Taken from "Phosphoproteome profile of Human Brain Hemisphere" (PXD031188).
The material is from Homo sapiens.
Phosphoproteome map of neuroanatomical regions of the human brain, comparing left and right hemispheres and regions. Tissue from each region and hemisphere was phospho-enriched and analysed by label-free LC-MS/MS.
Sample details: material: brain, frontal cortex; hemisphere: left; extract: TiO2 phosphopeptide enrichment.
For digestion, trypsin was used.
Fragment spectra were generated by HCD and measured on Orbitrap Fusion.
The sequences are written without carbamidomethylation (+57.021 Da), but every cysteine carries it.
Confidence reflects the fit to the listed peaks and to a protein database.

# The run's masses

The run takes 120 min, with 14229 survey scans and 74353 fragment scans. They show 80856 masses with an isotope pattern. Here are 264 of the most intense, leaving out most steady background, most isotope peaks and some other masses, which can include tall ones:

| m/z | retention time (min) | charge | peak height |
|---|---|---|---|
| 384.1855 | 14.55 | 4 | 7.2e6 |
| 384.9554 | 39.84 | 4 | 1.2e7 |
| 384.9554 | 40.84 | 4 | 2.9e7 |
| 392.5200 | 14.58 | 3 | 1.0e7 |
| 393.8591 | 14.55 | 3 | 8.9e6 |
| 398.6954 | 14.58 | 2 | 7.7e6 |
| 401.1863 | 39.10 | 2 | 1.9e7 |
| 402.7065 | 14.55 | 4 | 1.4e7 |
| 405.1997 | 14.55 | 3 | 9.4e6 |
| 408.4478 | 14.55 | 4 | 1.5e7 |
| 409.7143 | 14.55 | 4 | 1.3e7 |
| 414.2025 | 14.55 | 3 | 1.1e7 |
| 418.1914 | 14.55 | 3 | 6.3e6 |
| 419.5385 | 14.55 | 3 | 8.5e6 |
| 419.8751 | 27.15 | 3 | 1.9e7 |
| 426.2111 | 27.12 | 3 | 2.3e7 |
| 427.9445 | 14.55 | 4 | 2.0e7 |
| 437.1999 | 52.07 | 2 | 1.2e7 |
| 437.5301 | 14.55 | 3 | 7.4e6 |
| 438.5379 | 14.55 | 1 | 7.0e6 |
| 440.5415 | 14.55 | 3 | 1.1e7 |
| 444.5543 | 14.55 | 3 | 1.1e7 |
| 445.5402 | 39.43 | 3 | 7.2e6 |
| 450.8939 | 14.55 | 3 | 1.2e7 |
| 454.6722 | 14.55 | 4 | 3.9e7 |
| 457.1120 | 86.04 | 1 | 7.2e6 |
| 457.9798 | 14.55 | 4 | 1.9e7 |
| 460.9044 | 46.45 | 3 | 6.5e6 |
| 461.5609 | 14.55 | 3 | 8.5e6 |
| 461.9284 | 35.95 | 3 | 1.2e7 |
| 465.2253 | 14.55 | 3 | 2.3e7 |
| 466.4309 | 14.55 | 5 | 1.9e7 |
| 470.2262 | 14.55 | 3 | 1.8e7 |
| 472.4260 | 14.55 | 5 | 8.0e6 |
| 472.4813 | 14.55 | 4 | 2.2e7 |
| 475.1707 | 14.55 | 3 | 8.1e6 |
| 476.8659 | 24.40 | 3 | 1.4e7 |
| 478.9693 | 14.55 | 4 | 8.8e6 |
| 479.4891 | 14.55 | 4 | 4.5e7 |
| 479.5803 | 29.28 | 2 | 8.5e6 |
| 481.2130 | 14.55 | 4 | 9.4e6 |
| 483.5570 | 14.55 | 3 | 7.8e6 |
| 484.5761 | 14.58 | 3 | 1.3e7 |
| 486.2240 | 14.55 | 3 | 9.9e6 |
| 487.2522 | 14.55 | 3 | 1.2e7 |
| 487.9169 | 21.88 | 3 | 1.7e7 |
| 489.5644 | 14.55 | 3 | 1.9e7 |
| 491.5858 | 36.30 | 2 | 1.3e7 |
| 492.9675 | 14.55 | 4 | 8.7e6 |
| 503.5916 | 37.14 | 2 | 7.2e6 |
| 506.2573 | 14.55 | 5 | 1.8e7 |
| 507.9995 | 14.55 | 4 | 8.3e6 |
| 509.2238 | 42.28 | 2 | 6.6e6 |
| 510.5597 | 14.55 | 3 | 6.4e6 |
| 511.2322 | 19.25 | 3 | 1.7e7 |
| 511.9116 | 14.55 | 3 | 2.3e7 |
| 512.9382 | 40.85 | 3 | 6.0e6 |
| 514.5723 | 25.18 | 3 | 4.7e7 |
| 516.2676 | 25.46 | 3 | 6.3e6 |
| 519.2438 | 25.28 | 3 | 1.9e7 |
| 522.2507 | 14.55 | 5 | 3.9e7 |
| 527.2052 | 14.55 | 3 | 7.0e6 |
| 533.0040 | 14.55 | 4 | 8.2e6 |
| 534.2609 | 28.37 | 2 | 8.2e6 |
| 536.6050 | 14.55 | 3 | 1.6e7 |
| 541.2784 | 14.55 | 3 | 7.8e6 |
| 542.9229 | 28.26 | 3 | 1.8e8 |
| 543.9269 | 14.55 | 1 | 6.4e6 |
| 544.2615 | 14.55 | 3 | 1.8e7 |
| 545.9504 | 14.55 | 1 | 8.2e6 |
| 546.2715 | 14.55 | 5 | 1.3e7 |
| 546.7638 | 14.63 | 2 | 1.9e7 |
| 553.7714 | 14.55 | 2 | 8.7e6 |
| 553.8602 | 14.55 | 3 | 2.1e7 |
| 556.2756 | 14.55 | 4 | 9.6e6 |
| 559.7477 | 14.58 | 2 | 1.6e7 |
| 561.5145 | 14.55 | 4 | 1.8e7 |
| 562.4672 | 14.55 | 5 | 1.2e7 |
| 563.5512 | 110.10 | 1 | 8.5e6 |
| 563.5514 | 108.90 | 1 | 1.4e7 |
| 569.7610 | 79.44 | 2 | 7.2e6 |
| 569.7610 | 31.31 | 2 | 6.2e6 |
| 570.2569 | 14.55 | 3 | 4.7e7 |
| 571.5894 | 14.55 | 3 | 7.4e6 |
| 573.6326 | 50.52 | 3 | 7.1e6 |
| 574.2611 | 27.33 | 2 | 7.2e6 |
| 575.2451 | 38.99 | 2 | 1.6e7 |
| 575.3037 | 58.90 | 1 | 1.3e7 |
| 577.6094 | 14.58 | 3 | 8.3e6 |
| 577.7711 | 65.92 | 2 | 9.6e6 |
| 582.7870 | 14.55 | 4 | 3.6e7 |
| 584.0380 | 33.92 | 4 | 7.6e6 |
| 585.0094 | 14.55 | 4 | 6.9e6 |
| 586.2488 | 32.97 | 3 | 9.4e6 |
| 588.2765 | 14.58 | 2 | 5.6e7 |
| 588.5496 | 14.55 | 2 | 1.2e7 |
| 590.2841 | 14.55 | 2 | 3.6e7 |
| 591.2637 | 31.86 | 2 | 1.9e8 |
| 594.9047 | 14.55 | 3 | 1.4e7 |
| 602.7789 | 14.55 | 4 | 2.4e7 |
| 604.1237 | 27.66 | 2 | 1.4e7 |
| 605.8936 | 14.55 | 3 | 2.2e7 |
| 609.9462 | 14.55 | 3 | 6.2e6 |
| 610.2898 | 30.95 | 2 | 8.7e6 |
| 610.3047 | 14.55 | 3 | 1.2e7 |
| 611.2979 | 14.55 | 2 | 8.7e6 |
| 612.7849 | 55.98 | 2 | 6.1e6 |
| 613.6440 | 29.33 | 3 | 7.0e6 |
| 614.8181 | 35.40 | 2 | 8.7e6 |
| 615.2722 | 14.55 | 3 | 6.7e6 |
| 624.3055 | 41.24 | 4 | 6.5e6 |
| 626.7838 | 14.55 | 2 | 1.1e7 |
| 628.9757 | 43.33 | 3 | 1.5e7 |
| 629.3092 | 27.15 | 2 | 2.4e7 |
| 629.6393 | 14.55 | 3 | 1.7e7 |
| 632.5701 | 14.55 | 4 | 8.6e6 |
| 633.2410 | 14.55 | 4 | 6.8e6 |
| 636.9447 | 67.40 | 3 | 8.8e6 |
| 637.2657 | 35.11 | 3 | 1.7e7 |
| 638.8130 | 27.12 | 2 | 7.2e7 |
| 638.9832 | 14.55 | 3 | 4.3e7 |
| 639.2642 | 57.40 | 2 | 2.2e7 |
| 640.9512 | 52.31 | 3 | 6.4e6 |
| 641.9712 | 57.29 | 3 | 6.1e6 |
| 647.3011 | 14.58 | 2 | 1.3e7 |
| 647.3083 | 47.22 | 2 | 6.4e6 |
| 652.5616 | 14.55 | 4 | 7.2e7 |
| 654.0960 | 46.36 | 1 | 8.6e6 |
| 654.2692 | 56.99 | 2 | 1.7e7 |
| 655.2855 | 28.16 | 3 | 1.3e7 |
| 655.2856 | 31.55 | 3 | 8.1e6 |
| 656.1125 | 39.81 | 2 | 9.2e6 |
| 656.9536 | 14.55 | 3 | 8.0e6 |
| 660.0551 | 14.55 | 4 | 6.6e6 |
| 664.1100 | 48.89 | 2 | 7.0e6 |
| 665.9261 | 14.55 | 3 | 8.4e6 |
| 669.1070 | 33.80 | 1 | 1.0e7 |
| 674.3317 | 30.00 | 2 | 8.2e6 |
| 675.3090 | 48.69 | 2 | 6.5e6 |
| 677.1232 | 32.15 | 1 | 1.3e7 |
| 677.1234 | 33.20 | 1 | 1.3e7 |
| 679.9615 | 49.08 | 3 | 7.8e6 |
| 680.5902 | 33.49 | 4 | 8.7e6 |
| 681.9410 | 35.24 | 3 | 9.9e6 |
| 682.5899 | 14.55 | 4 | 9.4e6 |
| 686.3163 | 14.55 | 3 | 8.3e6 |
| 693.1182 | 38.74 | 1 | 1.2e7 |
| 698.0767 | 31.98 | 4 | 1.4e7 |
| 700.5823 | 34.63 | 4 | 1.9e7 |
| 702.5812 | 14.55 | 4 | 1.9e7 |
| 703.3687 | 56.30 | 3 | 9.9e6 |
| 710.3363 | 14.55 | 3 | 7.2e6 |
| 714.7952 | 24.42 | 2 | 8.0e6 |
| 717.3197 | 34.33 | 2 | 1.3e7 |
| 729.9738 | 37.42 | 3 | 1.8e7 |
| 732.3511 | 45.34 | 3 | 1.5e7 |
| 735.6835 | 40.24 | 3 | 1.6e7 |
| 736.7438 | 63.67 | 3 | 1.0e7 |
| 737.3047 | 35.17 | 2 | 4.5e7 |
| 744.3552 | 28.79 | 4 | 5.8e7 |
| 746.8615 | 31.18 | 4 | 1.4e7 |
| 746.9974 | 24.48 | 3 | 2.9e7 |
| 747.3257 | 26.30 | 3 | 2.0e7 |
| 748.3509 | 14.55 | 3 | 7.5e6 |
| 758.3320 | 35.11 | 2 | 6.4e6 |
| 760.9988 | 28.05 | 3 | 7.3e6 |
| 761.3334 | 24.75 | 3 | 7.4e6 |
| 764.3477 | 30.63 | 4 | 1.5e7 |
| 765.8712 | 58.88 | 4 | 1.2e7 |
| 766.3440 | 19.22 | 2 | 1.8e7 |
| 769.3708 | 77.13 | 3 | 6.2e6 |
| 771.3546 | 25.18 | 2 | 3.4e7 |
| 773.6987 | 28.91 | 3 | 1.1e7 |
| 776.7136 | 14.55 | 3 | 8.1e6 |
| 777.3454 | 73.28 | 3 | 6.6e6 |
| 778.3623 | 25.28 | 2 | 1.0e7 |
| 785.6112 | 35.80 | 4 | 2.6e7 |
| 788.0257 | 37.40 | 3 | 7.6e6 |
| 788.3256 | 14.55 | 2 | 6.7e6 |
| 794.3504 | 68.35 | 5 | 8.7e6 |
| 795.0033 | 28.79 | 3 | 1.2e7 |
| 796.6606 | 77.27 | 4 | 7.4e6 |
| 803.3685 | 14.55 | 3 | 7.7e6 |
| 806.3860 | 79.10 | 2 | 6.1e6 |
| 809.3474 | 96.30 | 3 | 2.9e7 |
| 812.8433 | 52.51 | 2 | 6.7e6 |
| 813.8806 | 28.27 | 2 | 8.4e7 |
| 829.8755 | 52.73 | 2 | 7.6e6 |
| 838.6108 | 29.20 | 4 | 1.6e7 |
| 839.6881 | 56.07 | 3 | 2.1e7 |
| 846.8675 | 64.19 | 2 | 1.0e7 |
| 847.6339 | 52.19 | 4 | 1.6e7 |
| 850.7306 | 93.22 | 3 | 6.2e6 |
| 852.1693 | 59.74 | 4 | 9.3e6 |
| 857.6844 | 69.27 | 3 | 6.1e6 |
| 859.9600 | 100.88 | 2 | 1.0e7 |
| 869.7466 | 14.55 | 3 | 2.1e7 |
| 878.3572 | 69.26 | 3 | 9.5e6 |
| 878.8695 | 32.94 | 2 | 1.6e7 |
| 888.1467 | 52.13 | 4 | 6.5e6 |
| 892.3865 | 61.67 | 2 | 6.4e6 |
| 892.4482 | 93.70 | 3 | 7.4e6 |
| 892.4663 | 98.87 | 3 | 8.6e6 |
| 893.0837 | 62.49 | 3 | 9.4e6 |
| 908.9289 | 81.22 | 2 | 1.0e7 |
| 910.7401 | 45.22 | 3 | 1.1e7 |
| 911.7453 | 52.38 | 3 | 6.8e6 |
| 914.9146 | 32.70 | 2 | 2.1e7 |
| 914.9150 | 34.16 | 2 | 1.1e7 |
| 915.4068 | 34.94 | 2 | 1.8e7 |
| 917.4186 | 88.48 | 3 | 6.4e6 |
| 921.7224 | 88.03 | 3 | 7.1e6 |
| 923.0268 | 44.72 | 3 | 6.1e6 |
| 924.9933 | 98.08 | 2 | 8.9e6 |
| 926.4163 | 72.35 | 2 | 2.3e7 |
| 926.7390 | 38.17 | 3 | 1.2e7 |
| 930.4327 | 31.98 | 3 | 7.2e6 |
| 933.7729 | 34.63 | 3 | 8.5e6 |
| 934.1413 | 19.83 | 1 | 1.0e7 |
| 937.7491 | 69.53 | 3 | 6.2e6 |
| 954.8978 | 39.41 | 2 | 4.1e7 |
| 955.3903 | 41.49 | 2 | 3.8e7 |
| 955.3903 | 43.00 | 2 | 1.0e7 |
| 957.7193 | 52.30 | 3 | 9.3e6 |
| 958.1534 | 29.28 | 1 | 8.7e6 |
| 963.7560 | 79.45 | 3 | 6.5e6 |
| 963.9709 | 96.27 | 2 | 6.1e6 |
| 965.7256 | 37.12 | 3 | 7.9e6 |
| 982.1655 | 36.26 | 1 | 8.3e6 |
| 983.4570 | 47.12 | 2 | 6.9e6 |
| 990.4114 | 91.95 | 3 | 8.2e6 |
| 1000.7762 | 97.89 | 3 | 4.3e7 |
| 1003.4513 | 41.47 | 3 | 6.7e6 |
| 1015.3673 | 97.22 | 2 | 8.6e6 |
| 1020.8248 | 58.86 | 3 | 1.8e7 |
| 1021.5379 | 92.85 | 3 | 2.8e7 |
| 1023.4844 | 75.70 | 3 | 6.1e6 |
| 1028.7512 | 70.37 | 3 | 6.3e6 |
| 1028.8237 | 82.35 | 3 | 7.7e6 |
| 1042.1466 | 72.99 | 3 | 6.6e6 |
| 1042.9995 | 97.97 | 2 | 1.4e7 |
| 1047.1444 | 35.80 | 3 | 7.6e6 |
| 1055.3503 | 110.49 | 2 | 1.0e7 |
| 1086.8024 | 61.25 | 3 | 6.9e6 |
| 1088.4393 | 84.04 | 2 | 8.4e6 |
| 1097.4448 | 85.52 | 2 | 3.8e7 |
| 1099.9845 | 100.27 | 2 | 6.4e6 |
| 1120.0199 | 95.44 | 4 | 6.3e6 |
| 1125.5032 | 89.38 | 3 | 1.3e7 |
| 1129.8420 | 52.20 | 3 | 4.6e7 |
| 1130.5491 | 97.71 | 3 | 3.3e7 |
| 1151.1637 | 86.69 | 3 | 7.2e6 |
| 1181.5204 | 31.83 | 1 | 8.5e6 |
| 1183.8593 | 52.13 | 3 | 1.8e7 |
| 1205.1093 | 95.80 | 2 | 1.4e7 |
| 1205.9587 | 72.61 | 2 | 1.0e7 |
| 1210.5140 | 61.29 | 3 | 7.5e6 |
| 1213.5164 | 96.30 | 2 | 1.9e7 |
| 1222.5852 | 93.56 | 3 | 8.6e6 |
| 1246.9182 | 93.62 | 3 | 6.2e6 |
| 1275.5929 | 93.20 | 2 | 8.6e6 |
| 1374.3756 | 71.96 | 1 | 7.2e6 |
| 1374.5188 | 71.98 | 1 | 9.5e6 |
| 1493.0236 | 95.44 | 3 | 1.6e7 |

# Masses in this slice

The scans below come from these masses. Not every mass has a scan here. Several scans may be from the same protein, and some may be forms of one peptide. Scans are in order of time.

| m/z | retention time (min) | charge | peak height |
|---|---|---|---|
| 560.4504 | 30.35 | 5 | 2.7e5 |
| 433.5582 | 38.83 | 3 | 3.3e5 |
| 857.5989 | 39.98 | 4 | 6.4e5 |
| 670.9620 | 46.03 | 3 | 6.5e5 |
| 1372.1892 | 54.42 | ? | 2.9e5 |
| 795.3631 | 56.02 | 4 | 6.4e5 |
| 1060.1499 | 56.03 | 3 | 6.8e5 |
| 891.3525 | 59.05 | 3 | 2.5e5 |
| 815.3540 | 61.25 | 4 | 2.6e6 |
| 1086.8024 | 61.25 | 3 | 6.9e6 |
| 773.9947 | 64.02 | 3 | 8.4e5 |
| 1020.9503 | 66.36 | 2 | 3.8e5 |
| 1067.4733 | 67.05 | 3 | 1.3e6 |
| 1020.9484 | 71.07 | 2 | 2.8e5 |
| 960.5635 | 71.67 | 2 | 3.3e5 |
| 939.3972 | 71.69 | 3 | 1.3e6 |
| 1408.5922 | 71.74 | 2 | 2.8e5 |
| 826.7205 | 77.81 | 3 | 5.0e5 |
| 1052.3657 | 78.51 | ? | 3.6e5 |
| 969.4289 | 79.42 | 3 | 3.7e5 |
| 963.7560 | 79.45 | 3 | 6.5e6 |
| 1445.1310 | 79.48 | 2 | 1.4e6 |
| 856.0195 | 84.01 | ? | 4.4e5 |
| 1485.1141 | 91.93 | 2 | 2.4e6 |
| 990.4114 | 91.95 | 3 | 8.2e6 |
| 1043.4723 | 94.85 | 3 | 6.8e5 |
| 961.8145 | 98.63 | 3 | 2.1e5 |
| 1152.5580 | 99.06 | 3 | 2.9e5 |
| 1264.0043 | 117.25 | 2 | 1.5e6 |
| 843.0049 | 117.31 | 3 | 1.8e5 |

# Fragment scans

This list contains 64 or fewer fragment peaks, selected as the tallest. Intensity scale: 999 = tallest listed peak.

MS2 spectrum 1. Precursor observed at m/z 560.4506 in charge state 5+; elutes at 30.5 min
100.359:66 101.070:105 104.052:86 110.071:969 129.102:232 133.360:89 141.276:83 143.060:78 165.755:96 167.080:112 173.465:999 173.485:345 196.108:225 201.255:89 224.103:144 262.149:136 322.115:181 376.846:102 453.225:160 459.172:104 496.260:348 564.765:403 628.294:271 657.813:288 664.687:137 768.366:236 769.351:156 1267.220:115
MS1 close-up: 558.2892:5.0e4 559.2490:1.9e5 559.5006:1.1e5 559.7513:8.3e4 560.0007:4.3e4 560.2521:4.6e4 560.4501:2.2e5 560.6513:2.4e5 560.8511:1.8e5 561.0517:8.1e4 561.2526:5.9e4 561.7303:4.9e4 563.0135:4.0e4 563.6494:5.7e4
Interpreted peaks: y2+ at 262.15, y4+ at 496.26, y7+ at 768.37, y8++ at 453.23, b11++ at 628.29, y11-H3PO4++ at 564.77, y13-H3PO4++ at 657.81, b3-H2O+ at 322.12, b4-H2O+ at 459.17, immonium Q at 101.07, immonium M at 104.05, immonium H at 110.07
Call: DSHHTLLHQEGMSVGS[+79.9663]PHGSQPHSR
Match confidence: 90%
Alternative assignments: n/a

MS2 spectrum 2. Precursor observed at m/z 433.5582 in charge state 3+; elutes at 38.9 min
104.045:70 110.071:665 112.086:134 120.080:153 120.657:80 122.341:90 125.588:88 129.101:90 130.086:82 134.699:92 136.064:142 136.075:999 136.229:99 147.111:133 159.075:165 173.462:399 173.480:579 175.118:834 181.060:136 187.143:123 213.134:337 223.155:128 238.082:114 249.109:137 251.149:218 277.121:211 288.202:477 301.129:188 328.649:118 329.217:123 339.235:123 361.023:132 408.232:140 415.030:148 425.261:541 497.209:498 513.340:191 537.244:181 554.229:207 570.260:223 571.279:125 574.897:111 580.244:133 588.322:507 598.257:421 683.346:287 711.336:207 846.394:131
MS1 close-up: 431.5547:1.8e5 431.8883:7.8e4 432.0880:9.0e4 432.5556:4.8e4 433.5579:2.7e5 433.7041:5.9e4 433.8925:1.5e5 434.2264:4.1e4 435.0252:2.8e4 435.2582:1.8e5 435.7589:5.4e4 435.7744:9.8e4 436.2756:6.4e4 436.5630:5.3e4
Interpreted peaks: y1+ at 175.12, y2+ at 288.20, y3+ at 425.26, y3++ at 213.13, y4+ at 588.32, b4+ at 497.21, b4++ at 249.11, b5+ at 598.26, b6+ at 711.34, y3-NH3+ at 408.23, b5-H2O+ at 580.24, a5+ at 570.26, a6+ at 683.35, int(HL-CO) at 223.16, int(HL) at 251.15, int(YH) at 301.13, immonium H at 110.07, immonium R-NH3 at 112.09, immonium Y at 136.08
Call: [-17.0265]-QDNRTLYHLR
Match confidence: 99%
Alternative assignments: n/a

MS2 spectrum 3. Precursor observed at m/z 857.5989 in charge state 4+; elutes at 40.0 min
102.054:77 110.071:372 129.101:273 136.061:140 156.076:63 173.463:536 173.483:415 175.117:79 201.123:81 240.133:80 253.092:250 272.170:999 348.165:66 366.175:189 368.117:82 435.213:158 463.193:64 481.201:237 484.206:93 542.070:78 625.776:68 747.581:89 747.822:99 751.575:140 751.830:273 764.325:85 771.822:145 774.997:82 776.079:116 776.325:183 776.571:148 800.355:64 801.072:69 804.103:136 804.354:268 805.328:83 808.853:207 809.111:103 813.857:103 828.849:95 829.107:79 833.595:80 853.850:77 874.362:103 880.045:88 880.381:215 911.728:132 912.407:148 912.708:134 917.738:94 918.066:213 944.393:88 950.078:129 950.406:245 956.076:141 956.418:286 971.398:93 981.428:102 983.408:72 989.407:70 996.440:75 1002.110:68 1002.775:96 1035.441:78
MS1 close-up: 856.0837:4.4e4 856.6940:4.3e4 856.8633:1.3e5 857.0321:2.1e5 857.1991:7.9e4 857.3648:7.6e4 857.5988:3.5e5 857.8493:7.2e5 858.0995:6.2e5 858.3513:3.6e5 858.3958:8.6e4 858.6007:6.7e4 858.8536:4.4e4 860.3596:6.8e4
Interpreted peaks: y1+ at 175.12, y2+ at 272.17, y8++ at 484.21, b3+ at 366.18, b4+ at 481.20, b7+ at 874.36, b8+ at 989.41, y8-H3PO4++ at 435.21, y11-H3PO4++ at 625.78, b3-H2O+ at 348.17, b4-H2O+ at 463.19, b8-H2O+ at 971.40, a2+ at 201.12, int(DHD) at 368.12, immonium E at 102.05, immonium H at 110.07
Call: LDHDLS[+79.9663]LDRESEAGTGSSEHEDGEREGS[+79.9663]PR
Match confidence: 40%
Alternative assignments: LDHDLSLDRES[+79.9663]EAGTGSSEHEDGEREGS[+79.9663]PR - 15%; LDHDLSLDRESEAGTGSS[+79.9663]EHEDGEREGS[+79.9663]PR - 15%; LDHDLSLDRESEAGTGS[+79.9663]SEHEDGEREGS[+79.9663]PR - 10%

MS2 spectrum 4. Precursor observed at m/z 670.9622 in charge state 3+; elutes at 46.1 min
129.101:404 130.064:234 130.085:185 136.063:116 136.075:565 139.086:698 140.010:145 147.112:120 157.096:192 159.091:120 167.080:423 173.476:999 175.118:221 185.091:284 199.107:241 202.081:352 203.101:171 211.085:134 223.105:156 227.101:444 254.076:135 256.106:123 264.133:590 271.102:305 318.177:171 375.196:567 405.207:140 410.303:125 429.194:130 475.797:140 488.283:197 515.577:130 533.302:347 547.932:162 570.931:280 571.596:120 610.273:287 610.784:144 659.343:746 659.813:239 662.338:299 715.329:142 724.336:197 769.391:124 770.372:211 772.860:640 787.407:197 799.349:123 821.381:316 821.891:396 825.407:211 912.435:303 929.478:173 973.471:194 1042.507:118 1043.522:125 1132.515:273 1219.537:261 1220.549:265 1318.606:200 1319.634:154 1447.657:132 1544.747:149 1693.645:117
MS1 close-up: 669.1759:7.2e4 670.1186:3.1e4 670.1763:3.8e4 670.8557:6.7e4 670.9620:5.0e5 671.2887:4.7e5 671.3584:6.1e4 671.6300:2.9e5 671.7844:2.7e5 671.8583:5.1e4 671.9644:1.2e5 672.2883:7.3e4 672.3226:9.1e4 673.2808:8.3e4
Interpreted peaks: y1+ at 175.12, y3+ at 405.21, y4+ at 533.30, y5+ at 662.34, y6+ at 825.41, y7+ at 912.44, y9+ at 1132.52, y10+ at 1219.54, y10++ at 610.27, y11+ at 1318.61, y11++ at 659.81, y12+ at 1447.66, y12++ at 724.34, y13++ at 772.86, y14++ at 821.38, b2+ at 203.10, y12-H2O++ at 715.33, b2-H2O+ at 185.09, immonium Y at 136.08, y10+ M+1 at 1220.55
Call: TTS[+79.9663]PPEVSGYSYEKTER
Match confidence: 75%
Alternative assignments: T[+79.9663]TSPPEVSGYSYEKTER - 10%; TT[+79.9663]SPPEVSGYSYEKTER - 10%

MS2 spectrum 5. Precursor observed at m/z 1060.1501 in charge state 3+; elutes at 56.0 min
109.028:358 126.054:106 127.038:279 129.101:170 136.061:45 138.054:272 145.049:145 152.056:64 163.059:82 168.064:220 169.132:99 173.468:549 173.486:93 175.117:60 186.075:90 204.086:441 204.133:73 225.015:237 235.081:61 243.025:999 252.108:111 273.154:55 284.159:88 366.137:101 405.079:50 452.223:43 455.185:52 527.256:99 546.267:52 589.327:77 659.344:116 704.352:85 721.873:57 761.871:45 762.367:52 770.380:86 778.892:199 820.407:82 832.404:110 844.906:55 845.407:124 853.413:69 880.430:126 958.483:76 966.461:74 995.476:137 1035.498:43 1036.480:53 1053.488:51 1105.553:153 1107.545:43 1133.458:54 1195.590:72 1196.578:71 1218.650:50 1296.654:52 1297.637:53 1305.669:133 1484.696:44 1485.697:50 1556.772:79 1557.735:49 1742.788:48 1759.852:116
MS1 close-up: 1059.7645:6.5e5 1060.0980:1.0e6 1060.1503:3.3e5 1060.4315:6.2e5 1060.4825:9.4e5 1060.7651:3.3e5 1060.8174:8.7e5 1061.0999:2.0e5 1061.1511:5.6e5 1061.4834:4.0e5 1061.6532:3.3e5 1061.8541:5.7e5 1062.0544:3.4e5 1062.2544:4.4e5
Interpreted peaks: y2+ at 204.13, y5+ at 589.33, y6+ at 704.35, y7+ at 832.40, y8+ at 995.48, y10+ at 1195.59, y13+ at 1484.70, b3+ at 273.15, y1-H2O+ at 129.10, y9-NH3++ at 546.27, b6-H3PO4+ at 527.26, b10-H3PO4+ at 966.46, b11-H3PO4+ at 1053.49, b11-H2O+ at 1133.46, y13+ M+1 at 1485.70
Call: SGKQGS[+79.9663]PDQVSPVSEMTSTSLYQDKQEGK
Match confidence: 80%
Alternative assignments: S[+79.9663]GKQGSPDQVSPVSEMTSTSLYQDKQEGK - 5%

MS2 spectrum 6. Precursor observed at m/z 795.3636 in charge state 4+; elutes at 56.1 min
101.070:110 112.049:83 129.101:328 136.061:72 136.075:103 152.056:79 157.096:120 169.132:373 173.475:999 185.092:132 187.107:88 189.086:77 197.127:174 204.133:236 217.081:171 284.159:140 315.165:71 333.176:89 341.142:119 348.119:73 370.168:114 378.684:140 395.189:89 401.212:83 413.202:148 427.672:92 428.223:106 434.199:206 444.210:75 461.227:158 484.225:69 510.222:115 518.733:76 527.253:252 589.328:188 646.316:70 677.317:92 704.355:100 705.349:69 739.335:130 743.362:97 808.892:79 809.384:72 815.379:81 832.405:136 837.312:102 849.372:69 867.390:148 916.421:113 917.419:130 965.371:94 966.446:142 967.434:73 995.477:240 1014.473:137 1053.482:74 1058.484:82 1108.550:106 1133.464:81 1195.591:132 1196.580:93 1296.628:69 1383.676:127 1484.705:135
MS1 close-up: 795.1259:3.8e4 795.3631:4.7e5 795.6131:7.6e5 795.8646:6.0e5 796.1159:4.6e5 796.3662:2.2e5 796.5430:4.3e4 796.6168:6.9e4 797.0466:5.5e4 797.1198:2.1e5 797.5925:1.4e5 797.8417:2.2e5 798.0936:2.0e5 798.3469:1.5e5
Interpreted peaks: y2+ at 204.13, y3+ at 333.18, y4+ at 461.23, y5+ at 589.33, y6+ at 704.36, y7+ at 832.41, y8+ at 995.48, y9+ at 1108.55, y10+ at 1195.59, y11+ at 1296.63, y12+ at 1383.68, y13+ at 1484.71, y16++ at 916.42, y18++ at 1014.47, b4+ at 401.21, b8+ at 837.31, b9+ at 965.37, y1-H2O+ at 129.10, y2-NH3+ at 187.11, y3-H2O+ at 315.17, y4-NH3+ at 444.21, y7-NH3+ at 815.38, b6-H3PO4+ at 527.25, b8-H3PO4+ at 739.34, b8-H3PO4++ at 370.17, b9-H3PO4+ at 867.39, b9-H3PO4++ at 434.20, b10-H3PO4+ at 966.45, b11-H3PO4+ at 1053.48, b11-H2O+ at 1133.46, int(SP-CO) at 157.10, int(PV-CO) at 169.13, int(SP) at 185.09, int(TS) at 189.09, int(PV) at 197.13, int(SE) at 217.08, int(VSP) at 284.16, int(PDQ) at 341.14, int(SEM) at 348.12, int(PVSE) at 413.20, immonium Q at 101.07, immonium Y at 136.08
Call: SGKQGS[+79.9663]PDQVSPVSEMTSTSLYQDKQEGK
Match confidence: 98%
Alternative assignments: n/a

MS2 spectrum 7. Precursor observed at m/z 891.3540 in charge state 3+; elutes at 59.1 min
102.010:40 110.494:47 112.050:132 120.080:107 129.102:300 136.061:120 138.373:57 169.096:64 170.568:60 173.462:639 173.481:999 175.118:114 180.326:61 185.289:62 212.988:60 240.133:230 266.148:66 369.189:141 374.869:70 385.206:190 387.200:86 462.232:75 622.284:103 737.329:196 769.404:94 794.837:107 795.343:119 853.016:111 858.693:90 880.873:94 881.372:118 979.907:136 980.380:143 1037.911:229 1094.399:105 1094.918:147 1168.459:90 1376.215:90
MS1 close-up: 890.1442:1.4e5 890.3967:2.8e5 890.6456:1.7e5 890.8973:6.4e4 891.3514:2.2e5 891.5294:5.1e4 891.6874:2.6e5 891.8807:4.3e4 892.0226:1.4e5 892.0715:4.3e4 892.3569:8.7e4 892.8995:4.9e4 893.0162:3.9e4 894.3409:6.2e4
Interpreted peaks: y1+ at 175.12, y5+ at 769.40, y5++ at 385.21, y9++ at 622.28, y11++ at 737.33, y12++ at 794.84, y14++ at 880.87, b2+ at 240.13, b3+ at 387.20, b3-H2O+ at 369.19, p-H3PO4+++ at 858.69, immonium F at 120.08, y12++ M+1 at 795.34, y14++ M+1 at 881.37
Call: [-17.0265]-QKFNDS[+79.9663]EGDDTEETEDYRQFR
Match confidence: 90%
Alternative assignments: n/a

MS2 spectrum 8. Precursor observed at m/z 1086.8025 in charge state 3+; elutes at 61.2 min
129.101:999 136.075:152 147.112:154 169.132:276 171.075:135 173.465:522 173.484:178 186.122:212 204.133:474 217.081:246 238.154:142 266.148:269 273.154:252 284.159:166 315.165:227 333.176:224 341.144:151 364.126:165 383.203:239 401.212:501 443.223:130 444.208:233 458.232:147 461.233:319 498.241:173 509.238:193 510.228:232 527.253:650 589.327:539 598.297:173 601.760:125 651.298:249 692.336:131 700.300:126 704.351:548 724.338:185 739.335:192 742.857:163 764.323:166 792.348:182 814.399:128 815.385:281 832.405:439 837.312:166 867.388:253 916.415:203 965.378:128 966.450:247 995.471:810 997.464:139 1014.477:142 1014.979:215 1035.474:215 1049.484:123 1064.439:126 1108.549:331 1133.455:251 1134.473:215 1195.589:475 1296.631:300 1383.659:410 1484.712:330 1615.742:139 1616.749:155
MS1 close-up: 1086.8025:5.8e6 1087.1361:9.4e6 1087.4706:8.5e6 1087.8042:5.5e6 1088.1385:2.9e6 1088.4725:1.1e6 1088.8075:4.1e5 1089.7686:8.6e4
Relative to scan 6, this peptide measures about 79.96 Da heavier. Recurring here: scan 6's y8+, y9+, y10+, y11+, y12+, y13+, y16++ and y18++.
Interpreted peaks: y1+ at 147.11, y2+ at 204.13, y3+ at 333.18, y4+ at 461.23, y5+ at 589.33, y6+ at 704.35, y7+ at 832.41, y8+ at 995.47, y8++ at 498.24, y9+ at 1108.55, y10+ at 1195.59, y10++ at 598.30, y11+ at 1296.63, y12+ at 1383.66, y12++ at 692.34, y13+ at 1484.71, y13++ at 742.86, y14+ at 1615.74, y16++ at 916.42, y18++ at 1014.48, b3+ at 273.15, b4+ at 401.21, b5+ at 458.23, b8+ at 837.31, b9+ at 965.38, b10+ at 1064.44, y1-H2O+ at 129.10, y2-H2O+ at 186.12, y3-H2O+ at 315.17, y4-H2O+ at 443.22, y4-NH3+ at 444.21, y7-H2O+ at 814.40, y7-NH3+ at 815.39, b4-H2O+ at 383.20, b6-H3PO4+ at 527.25, b8-H3PO4+ at 739.34, b9-H3PO4+ at 867.39, b10-H3PO4+ at 966.45, b11-H3PO4+ at 1133.46, int(SE) at 217.08, int(PVS-H2O) at 266.15, int(PVS) at 284.16, int(PDQ) at 341.14, int(VS[+79.9663]P) at 364.13, immonium Y at 136.08, y18++ M+1 at 1014.98, y14+ M+1 at 1616.75
Call: SGKQGS[+79.9663]PDQVS[+79.9663]PVSEMTSTSLYQDKQEGK
Match confidence: 99%
Alternative assignments: n/a

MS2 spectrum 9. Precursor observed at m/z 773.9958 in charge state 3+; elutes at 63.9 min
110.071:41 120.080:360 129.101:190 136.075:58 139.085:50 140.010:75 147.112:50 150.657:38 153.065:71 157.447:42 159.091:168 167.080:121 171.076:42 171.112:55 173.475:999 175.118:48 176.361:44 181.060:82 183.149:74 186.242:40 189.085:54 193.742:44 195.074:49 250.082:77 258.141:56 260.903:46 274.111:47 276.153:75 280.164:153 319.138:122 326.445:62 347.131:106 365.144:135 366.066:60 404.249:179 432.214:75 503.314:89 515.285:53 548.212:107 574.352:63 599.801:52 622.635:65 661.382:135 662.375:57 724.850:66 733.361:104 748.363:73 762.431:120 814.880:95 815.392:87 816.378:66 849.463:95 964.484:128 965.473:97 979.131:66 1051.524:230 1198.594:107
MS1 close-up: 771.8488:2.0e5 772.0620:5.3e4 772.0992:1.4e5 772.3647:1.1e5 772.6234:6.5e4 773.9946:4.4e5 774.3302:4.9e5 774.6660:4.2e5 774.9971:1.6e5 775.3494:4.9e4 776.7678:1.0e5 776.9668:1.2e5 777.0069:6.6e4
Interpreted peaks: y1+ at 147.11, y2+ at 276.15, y3+ at 404.25, y4+ at 503.31, y5+ at 574.35, y6+ at 661.38, y7+ at 762.43, y8+ at 849.46, y9+ at 964.48, y10+ at 1051.52, y11+ at 1198.59, y11++ at 599.80, y1-H2O+ at 129.10, y2-H2O+ at 258.14, y14-H3PO4++ at 733.36, y15-H3PO4++ at 814.88, b3-H2O+ at 366.07, a2+ at 189.09, immonium F at 120.08, immonium Y at 136.08
Call: ESS[+79.9663]PLYS[+79.9663]PTFSDSTSAVKEK
Match confidence: 80%
Alternative assignments: ES[+79.9663]SPLYS[+79.9663]PTFSDSTSAVKEK - 15%

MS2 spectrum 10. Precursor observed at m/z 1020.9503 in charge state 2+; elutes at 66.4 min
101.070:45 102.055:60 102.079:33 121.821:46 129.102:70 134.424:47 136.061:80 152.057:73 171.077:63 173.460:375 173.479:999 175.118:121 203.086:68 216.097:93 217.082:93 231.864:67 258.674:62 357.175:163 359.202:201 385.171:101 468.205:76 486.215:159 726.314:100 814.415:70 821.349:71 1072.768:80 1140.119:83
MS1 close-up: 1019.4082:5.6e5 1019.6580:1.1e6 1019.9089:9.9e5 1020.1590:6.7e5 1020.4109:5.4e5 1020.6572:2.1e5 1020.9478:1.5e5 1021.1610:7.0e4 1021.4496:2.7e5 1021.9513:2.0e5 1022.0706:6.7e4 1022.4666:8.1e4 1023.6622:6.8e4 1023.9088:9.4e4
Interpreted peaks: y1+ at 175.12, y3+ at 359.20, y6+ at 726.31, b4+ at 385.17, b5+ at 486.22, b5-H2O+ at 468.21, a2+ at 171.08, a4+ at 357.18, immonium Q at 101.07
Call: [-17.0265]-QSSVTSQSQDVANLSS[+79.9663]PSR
Match confidence: 80%
Alternative assignments: [-17.0265]-QSSVTSQSQDVANLS[+79.9663]SPSR - 10%

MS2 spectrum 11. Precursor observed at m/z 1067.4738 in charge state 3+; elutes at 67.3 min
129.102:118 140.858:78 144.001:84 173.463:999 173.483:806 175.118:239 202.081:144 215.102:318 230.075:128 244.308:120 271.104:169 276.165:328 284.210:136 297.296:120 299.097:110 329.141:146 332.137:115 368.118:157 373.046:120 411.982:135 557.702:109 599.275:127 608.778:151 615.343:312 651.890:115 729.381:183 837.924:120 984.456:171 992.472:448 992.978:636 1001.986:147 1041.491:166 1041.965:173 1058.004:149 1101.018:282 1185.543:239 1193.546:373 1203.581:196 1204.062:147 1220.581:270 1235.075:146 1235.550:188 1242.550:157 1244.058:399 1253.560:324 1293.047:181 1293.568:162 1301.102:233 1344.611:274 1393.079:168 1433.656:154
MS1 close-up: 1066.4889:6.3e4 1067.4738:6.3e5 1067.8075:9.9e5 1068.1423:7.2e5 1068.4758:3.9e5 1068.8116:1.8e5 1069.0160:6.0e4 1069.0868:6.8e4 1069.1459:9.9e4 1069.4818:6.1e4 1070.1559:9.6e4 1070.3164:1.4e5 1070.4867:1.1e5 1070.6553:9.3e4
Interpreted peaks: y1+ at 175.12, y2+ at 276.17, y5+ at 615.34, y6+ at 729.38, y10+ at 1220.58, y21++ at 1242.55, y22++ at 1293.05, b2+ at 215.10, b3+ at 329.14, b13+ at 1344.61, y10-NH3+ at 1203.58, y17-H3PO4++ at 992.47, y21-H3PO4++ at 1193.55, y22-H3PO4++ at 1244.06, b6-NH3+ at 599.28, y17-H3PO4++ M+1 at 992.98
Call: VDNSSLTGESEPQTRS[+79.9663]PDFTNENPLETR
Match confidence: 80%
Alternative assignments: VDNSSLTGESEPQT[+79.9663]RSPDFTNENPLETR - 10%

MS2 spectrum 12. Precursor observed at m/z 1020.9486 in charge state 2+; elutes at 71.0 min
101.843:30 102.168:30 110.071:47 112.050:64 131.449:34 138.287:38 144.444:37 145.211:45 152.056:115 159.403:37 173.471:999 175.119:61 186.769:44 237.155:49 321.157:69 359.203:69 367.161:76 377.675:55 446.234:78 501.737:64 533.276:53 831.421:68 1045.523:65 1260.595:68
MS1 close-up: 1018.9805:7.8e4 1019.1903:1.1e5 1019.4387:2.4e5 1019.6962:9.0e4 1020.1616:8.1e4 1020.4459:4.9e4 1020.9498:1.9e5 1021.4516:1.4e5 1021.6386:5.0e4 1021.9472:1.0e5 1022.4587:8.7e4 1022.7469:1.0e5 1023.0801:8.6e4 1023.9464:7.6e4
Interpreted peaks: y1+ at 175.12, y3+ at 359.20, y4+ at 446.23, y5+ at 533.28, y8+ at 831.42, y10+ at 1045.52, y12+ at 1260.60, b4-H3PO4+ at 367.16
Call: [-17.0265]-QSS[+79.9663]VTSQSQDVANLSSPSR
Match confidence: 25%
Alternative assignments: [-17.0265]-QSSVTS[+79.9663]QSQDVANLSSPSR - 25%; [-17.0265]-QS[+79.9663]SVTSQSQDVANLSSPSR - 20%; [-17.0265]-QSSVT[+79.9663]SQSQDVANLSSPSR - 10%

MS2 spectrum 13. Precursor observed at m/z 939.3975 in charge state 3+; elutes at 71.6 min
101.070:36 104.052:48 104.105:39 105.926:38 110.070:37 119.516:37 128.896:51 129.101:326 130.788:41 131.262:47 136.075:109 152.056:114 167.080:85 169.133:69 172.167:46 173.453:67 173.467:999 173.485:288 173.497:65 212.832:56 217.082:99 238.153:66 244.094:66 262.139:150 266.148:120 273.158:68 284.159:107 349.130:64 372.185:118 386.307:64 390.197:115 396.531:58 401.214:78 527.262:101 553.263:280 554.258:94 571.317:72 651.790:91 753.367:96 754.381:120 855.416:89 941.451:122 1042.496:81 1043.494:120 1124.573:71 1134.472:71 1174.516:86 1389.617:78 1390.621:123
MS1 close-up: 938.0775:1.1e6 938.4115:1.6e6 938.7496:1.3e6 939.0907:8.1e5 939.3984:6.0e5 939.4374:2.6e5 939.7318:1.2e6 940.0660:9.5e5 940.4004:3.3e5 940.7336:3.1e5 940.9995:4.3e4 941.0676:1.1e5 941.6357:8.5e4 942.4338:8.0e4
Compared with scan 8, the neutral mass is about 442.21 Da lighter. Recurring here: scan 8's b3+ and b4+. Moved by the same mass: that scan's y6+ to 262.14 (y2+ here), y7+ to 390.20 (y3+ here), y8+ to 553.26 (y4+ here), y10+ to 753.37 (y6+ here), y12+ to 941.45 (y8+ here).
Interpreted peaks: y2+ at 262.14, y3+ at 390.20, y4+ at 553.26, y6+ at 753.37, y8+ at 941.45, y9+ at 1042.50, y11++ at 651.79, y12+ at 1389.62, b3+ at 273.16, b4+ at 401.21, y1-H2O+ at 129.10, y3-H2O+ at 372.19, b6-H3PO4+ at 527.26, int(PVS-H2O) at 266.15, int(PVS) at 284.16, immonium Q at 101.07, immonium M at 104.05, immonium Y at 136.08, y12+ M+1 at 1390.62
Call: SGKQGS[+79.9663]PDQVS[+79.9663]PVSEMTSTSLYQDK
Match confidence: 90%
Alternative assignments: n/a

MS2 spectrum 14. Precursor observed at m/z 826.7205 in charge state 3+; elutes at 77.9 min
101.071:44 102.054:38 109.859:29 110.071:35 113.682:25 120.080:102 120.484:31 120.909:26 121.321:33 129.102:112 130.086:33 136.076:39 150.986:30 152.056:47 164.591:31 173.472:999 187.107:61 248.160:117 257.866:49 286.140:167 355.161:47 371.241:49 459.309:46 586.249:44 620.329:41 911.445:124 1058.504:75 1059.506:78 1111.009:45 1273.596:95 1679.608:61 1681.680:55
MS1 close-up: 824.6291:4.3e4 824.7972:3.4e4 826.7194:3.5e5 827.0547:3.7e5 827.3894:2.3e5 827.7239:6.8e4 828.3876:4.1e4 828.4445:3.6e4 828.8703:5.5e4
Interpreted peaks: y2+ at 248.16, y5+ at 620.33, y8+ at 911.45, y9+ at 1058.50, y11+ at 1273.60, b3+ at 286.14, y1-H2O+ at 129.10, y1-NH3+ at 130.09, immonium Q at 101.07, immonium E at 102.05, immonium F at 120.08, y9+ M+1 at 1059.51
Call: LGDVS[+79.9663]PTQIDVSQFGSFKEDTK
Match confidence: 80%
Alternative assignments: LGDVSPT[+79.9663]QIDVSQFGSFKEDTK - 10%

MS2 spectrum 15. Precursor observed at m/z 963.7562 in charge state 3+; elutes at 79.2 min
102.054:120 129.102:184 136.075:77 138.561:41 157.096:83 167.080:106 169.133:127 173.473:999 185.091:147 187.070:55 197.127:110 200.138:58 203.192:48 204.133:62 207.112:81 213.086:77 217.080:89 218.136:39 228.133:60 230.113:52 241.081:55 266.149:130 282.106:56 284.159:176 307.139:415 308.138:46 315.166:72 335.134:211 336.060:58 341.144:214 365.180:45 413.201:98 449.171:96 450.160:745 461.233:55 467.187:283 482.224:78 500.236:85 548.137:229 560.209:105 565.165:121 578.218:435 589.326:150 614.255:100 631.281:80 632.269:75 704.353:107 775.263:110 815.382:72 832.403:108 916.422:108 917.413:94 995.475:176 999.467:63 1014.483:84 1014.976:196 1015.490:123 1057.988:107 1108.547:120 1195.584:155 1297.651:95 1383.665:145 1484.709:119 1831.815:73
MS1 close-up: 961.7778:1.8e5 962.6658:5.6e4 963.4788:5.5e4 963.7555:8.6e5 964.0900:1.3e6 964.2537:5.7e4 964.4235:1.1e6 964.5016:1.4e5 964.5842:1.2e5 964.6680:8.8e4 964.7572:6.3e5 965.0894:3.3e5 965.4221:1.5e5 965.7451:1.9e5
Relative to scan 6, the neutral mass is about 289.18 Da lighter. Shared peaks include scan 6's y7+, y8+, y9+, y10+, y12+, y13+, y16++ and y18++. Shifted by that mass: that scan's b8+ to 548.14 (b5+ here).
Interpreted peaks: y2+ at 204.13, y4+ at 461.23, y5+ at 589.33, y6+ at 704.35, y7+ at 832.40, y8+ at 995.48, y9+ at 1108.55, y10+ at 1195.58, y12+ at 1383.67, y13+ at 1484.71, y16+ at 1831.82, y16++ at 916.42, y18++ at 1014.48, y19++ at 1057.99, b3+ at 336.06, b5+ at 548.14, b7+ at 775.26, y1-H2O+ at 129.10, y3-H2O+ at 315.17, y7-NH3+ at 815.38, b4-H3PO4+ at 335.13, b5-H3PO4+ at 450.16, b6-H3PO4+ at 578.22, int(SP-CO) at 157.10, int(SP-H2O) at 167.08, int(PV-CO) at 169.13, int(SP) at 185.09, int(EG) at 187.07, int(PV) at 197.13, int(QV-CO) at 200.14, int(PD) at 213.09, int(SE) at 217.08, int(QV) at 228.13, int(VSP-H2O) at 266.15, int(VSP) at 284.16, int(PDQ) at 341.14, int(PVSE) at 413.20, immonium E at 102.05, immonium Y at 136.08, y18++ M+1 at 1014.98
Call: [-17.0265]-QGS[+79.9663]PDQVSPVSEMTSTSLYQDKQEGK
Match confidence: 99%
Alternative assignments: n/a

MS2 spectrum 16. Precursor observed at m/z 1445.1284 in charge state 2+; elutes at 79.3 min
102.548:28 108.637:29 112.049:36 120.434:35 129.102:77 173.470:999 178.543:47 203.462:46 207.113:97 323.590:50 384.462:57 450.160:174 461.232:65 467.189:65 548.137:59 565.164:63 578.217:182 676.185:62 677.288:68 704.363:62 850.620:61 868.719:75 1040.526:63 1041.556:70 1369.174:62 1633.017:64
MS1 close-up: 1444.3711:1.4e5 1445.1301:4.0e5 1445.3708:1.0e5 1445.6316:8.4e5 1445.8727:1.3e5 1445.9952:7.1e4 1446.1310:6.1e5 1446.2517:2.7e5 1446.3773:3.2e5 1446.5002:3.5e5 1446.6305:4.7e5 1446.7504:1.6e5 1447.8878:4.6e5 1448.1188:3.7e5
The same neutral mass as scan 15, in a different charge state and at about the same time. Recurring here: scan 15's b5+, y4+ and y6+.
Interpreted peaks: y4+ at 461.23, y6+ at 704.36, b5+ at 548.14, b6+ at 676.19, y1-H2O+ at 129.10, b5-H3PO4+ at 450.16, b6-H3PO4+ at 578.22, b7-H3PO4+ at 677.29
Call: [-17.0265]-QGS[+79.9663]PDQVSPVSEMTSTSLYQDKQEGK
Match confidence: 60%
Alternative assignments: n/a

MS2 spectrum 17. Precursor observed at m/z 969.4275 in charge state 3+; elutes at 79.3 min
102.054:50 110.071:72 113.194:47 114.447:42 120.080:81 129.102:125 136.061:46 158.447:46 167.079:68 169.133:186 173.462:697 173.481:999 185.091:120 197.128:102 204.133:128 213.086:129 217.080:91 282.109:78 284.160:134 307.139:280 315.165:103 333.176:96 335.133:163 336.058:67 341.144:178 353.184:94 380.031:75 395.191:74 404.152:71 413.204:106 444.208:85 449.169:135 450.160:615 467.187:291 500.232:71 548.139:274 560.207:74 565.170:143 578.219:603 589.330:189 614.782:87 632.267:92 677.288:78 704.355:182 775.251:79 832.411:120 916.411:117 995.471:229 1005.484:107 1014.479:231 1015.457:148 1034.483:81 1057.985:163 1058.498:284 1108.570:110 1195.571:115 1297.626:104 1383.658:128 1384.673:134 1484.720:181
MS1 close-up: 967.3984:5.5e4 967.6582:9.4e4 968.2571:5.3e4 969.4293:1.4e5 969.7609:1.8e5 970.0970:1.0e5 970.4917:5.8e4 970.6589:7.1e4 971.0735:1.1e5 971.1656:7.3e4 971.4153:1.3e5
Against scan 15, the neutral mass is about 17.01 Da heavier. The peaks in common include that scan's y7+, y8+, y9+, y12+, y13+, y16++, y18++ and y19++.
Interpreted peaks: y2+ at 204.13, y3+ at 333.18, y5+ at 589.33, y6+ at 704.36, y7+ at 832.41, y8+ at 995.47, y9+ at 1108.57, y12+ at 1383.66, y13+ at 1484.72, y16++ at 916.41, y18++ at 1014.48, y19++ at 1057.99, b5+ at 565.17, y1-H2O+ at 129.10, y3-H2O+ at 315.17, y4-NH3+ at 444.21, y18-H2O++ at 1005.48, b3-NH3+ at 336.06, b5-H3PO4+ at 467.19, b5-NH3+ at 548.14, b7-NH3+ at 775.25, int(VSP) at 284.16, int(PDQ) at 341.14, int(PVSE) at 413.20, int(SEMT) at 449.17, immonium E at 102.05, y12+ M+1 at 1384.67
Call: QGS[+79.9663]PDQVSPVSEMTSTSLYQDKQEGK
Match confidence: 99%
Alternative assignments: n/a

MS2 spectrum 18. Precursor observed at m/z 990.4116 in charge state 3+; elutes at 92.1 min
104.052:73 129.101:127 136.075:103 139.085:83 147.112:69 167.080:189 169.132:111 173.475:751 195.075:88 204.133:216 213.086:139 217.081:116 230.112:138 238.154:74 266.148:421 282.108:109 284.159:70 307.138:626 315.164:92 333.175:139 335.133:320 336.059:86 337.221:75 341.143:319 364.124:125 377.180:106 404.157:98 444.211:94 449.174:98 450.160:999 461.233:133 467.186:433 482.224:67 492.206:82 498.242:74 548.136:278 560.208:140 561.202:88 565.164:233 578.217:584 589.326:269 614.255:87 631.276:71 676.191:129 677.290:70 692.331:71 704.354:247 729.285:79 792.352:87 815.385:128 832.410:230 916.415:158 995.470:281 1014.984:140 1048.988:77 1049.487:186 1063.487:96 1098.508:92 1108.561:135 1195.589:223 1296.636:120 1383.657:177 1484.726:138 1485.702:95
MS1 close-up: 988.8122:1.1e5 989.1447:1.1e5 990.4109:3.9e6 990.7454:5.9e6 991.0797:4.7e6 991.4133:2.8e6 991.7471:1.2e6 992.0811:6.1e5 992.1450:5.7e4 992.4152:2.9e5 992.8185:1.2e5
Compared with scan 15, this peptide measures about 79.97 Da heavier. Shared peaks include scan 15's y6+, y7+, y8+, y9+, y10+, y12+, y13+ and y16++.
Interpreted peaks: y1+ at 147.11, y2+ at 204.13, y3+ at 333.18, y4+ at 461.23, y5+ at 589.33, y6+ at 704.35, y7+ at 832.41, y8+ at 995.47, y8++ at 498.24, y9+ at 1108.56, y10+ at 1195.59, y11+ at 1296.64, y12+ at 1383.66, y12++ at 692.33, y13+ at 1484.73, y16++ at 916.42, b3+ at 336.06, b5+ at 548.14, b6+ at 676.19, y1-H2O+ at 129.10, y3-H2O+ at 315.16, y4-NH3+ at 444.21, y7-NH3+ at 815.39, y19-H3PO4++ at 1048.99, b4-H3PO4+ at 335.13, b5-H3PO4+ at 450.16, b6-H3PO4+ at 578.22, b7-H3PO4+ at 677.29, int(PD) at 213.09, int(SE) at 217.08, int(PVS-H2O) at 266.15, int(PVS) at 284.16, int(PDQ) at 341.14, int(VS[+79.9663]P) at 364.12, immonium M at 104.05, immonium Y at 136.08, y19-H3PO4++ M+1 at 1049.49
Call: [-17.0265]-QGS[+79.9663]PDQVS[+79.9663]PVSEMTSTSLYQDKQEGK
Match confidence: 98%
Alternative assignments: n/a

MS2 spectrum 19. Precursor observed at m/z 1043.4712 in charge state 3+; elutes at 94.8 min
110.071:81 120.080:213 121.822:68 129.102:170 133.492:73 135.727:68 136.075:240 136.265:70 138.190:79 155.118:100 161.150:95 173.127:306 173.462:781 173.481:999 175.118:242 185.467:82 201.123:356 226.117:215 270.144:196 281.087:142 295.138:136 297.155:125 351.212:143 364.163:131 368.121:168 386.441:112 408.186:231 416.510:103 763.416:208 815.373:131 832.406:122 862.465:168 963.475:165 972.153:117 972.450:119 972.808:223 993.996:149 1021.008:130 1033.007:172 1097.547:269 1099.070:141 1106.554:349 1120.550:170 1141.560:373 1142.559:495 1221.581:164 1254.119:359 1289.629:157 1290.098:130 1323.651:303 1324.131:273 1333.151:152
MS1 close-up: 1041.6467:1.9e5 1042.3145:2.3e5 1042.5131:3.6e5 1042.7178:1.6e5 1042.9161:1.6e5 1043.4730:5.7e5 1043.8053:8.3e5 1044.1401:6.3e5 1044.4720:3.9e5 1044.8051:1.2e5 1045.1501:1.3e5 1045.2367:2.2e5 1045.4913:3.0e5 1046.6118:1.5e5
Interpreted peaks: y1+ at 175.12, y6+ at 763.42, y7+ at 862.47, y9+ at 1120.55, y20++ at 1141.56, y22++ at 1254.12, b2+ at 201.12, b3+ at 368.12, y18-H2O++ at 1033.01, y19-NH3++ at 1097.55, b3-H3PO4+ at 270.14, a2+ at 173.13, int(PQA) at 297.16, int(PPR) at 351.21, immonium F at 120.08
Call: SLS[+79.9663]SS[+79.9663]PQAQPPRPAELSDEEVAELFQR
Match confidence: 55%
Alternative assignments: S[+79.9663]LSSS[+79.9663]PQAQPPRPAELSDEEVAELFQR - 10%; SLS[+79.9663]S[+79.9663]SPQAQPPRPAELSDEEVAELFQR - 10%; SLSS[+79.9663]S[+79.9663]PQAQPPRPAELSDEEVAELFQR - 5%

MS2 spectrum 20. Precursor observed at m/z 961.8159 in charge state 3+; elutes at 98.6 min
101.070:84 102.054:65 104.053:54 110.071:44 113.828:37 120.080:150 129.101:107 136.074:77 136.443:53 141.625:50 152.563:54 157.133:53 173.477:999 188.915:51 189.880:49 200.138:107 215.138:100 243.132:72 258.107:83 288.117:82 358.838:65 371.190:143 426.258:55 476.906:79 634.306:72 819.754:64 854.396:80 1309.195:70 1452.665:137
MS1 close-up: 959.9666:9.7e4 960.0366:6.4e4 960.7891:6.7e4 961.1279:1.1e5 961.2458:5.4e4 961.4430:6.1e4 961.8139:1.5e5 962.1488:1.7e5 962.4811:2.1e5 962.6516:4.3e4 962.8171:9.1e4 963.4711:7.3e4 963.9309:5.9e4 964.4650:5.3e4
Interpreted peaks: y5+ at 634.31, y13+ at 1452.67, b2+ at 243.13, b3+ at 371.19, y1-H2O+ at 129.10, a2+ at 215.14, int(ADT) at 288.12, immonium Q at 101.07, immonium E at 102.05, immonium M at 104.05, immonium F at 120.08
Call: LEQMFLVALADTVATTSTELDESRDK
Match confidence: 60%
Alternative assignments: n/a

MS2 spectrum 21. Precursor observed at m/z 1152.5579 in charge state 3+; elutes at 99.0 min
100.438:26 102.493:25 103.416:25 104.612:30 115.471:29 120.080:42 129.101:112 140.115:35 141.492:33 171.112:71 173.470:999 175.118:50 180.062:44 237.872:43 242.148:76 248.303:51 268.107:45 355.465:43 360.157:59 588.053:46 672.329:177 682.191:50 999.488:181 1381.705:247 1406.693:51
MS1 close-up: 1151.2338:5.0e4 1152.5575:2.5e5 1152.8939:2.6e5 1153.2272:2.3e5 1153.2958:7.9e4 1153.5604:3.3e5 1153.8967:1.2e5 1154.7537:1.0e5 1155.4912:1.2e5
Interpreted peaks: y1+ at 175.12, y6+ at 672.33, y9+ at 999.49, y13+ at 1381.71, b2+ at 171.11, b3+ at 242.15, int(PFD) at 360.16, immonium F at 120.08
Call: VAAEPFDTS[+79.9663]SGS[+79.9663]VQLIAIKPTALPMVPPTSDR
Match confidence: 15%
Alternative assignments: VAAEPFDTS[+79.9663]S[+79.9663]GSVQLIAIKPTALPMVPPTSDR - 15%; VAAEPFDTSS[+79.9663]GS[+79.9663]VQLIAIKPTALPMVPPTSDR - 10%; VAAEPFDT[+79.9663]SSGS[+79.9663]VQLIAIKPTALPMVPPTSDR - 5%

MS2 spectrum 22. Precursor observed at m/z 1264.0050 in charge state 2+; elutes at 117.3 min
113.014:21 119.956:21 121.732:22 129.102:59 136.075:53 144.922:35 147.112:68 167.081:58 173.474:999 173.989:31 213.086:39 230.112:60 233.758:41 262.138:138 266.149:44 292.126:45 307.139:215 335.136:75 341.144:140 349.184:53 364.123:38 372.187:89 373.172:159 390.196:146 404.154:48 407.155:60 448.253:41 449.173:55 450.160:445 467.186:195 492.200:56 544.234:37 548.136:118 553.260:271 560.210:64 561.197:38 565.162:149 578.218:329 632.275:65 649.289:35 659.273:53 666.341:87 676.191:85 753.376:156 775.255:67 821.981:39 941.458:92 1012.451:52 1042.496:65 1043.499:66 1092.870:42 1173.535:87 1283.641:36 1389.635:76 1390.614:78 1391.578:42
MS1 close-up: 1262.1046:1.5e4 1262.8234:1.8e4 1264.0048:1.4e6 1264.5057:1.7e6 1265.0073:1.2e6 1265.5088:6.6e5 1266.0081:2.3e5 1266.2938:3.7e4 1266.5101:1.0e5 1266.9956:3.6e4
Compared with scan 18, the neutral mass is about 442.22 Da lighter. Shared peaks include scan 18's b5+, b6+ and y1+. Moved by the same mass: scan 18's y6+ to 262.14 (y2+ here), y7+ to 390.20 (y3+ here), y8+ to 553.26 (y4+ here), y9+ to 666.34 (y5+ here), y10+ to 753.38 (y6+ here).
Interpreted peaks: y1+ at 147.11, y2+ at 262.14, y3+ at 390.20, y4+ at 553.26, y5+ at 666.34, y6+ at 753.38, y8+ at 941.46, y9+ at 1042.50, y10+ at 1173.54, y12+ at 1389.64, b5+ at 548.14, b6+ at 676.19, b7+ at 775.26, y1-H2O+ at 129.10, y3-H2O+ at 372.19, y3-NH3+ at 373.17, b4-H3PO4+ at 335.14, b5-H3PO4+ at 450.16, b6-H3PO4+ at 578.22, int(PD) at 213.09, int(YQ) at 292.13, int(PDQ) at 341.14, int(VS[+79.9663]P) at 364.12, int(YQD) at 407.16, immonium Y at 136.08, y9+ M+1 at 1043.50
Call: [-17.0265]-QGS[+79.9663]PDQVS[+79.9663]PVSEMTSTSLYQDK
Match confidence: 95%
Alternative assignments: n/a

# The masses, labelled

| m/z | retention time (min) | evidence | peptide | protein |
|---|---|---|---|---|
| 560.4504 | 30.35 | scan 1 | DSHHTLLHQEGMSVGS[+79.9663]PHGSQPHSR | DMXL2 |
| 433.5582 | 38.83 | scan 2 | [-17.0265]-QDNRTLYHLR | NDUFA10 |
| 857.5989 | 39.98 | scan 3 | LDHDLS[+79.9663]LDRESEAGTGSSEHEDGEREGS[+79.9663]PR (site uncertain) | DMXL2 |
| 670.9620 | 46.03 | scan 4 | TTS[+79.9663]PPEVSGYSYEKTER (site uncertain) | MAP1B |
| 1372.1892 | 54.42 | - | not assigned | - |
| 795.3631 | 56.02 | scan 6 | SGKQGS[+79.9663]PDQVSPVSEMTSTSLYQDKQEGK | MAP1B |
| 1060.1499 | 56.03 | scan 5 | SGKQGS[+79.9663]PDQVSPVSEMTSTSLYQDKQEGK (site uncertain) | MAP1B |
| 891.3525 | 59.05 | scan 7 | [-17.0265]-QKFNDS[+79.9663]EGDDTEETEDYRQFR | BCLAF1 |
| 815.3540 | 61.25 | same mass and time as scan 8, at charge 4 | SGKQGS[+79.9663]PDQVS[+79.9663]PVSEMTSTSLYQDKQEGK | MAP1B |
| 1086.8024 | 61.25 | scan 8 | SGKQGS[+79.9663]PDQVS[+79.9663]PVSEMTSTSLYQDKQEGK | MAP1B |
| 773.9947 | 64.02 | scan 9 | ESS[+79.9663]PLYS[+79.9663]PTFSDSTSAVKEK (site uncertain) | MAP1B |
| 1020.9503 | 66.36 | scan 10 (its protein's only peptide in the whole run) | [-17.0265]-QSSVTSQSQDVANLSS[+79.9663]PSR (site uncertain) | ATP2B2 (or a close relative) (rests on one peptide) |
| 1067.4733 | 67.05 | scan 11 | VDNSSLTGESEPQTRS[+79.9663]PDFTNENPLETR (site uncertain) | ATP1A1 |
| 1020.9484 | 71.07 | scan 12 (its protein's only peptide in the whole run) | [-17.0265]-QSS[+79.9663]VTSQSQDVANLSSPSR (site uncertain) | ATP2B2 (or a close relative) (rests on one peptide) |
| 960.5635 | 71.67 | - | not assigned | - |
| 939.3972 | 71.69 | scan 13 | SGKQGS[+79.9663]PDQVS[+79.9663]PVSEMTSTSLYQDK | MAP1B |
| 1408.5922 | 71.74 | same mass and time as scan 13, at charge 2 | SGKQGS[+79.9663]PDQVS[+79.9663]PVSEMTSTSLYQDK | MAP1B |
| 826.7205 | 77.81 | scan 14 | LGDVS[+79.9663]PTQIDVSQFGSFKEDTK (site uncertain) | MAP1B |
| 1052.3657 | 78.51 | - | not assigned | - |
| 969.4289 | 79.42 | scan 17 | QGS[+79.9663]PDQVSPVSEMTSTSLYQDKQEGK | MAP1B |
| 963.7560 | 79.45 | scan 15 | [-17.0265]-QGS[+79.9663]PDQVSPVSEMTSTSLYQDKQEGK | MAP1B |
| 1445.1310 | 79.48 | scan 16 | [-17.0265]-QGS[+79.9663]PDQVSPVSEMTSTSLYQDKQEGK (uncertain) | MAP1B, if the peptide is right |
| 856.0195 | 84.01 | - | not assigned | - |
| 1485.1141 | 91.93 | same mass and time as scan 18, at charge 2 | [-17.0265]-QGS[+79.9663]PDQVS[+79.9663]PVSEMTSTSLYQDKQEGK | MAP1B |
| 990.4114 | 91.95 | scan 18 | [-17.0265]-QGS[+79.9663]PDQVS[+79.9663]PVSEMTSTSLYQDKQEGK | MAP1B |
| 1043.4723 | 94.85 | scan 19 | SLS[+79.9663]SS[+79.9663]PQAQPPRPAELSDEEVAELFQR (uncertain) | GRIPAP1, if the peptide is right |
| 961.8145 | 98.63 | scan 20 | LEQMFLVALADTVATTSTELDESRDK (uncertain) | DMXL2, if the peptide is right |
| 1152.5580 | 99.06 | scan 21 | VAAEPFDTS[+79.9663]SGS[+79.9663]VQLIAIKPTALPMVPPTSDR (only a guess) | KIAA1549L, if the peptide is right |
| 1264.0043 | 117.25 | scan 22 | [-17.0265]-QGS[+79.9663]PDQVS[+79.9663]PVSEMTSTSLYQDK | MAP1B |
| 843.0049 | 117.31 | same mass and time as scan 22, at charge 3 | [-17.0265]-QGS[+79.9663]PDQVS[+79.9663]PVSEMTSTSLYQDK | MAP1B |

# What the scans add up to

- Scans 1 and 3: 2 peptides of DmX-like protein 2 (DMXL2, Q8TDJ6). These scans cover residues 446-475 and 573-597 of its 3036 residues. Scan 20 may belong here too.
- Scans 4, 5, 6, 8, 9, 13, 14, 15, 17, 18 and 22: 7 peptides of Microtubule-associated protein 1B (MAP1B, P46821). These scans cover residues 1433-1461, 1497-1518, 1791-1810 and 1963-1979 of its 2468 residues. Scan 16 may belong here too.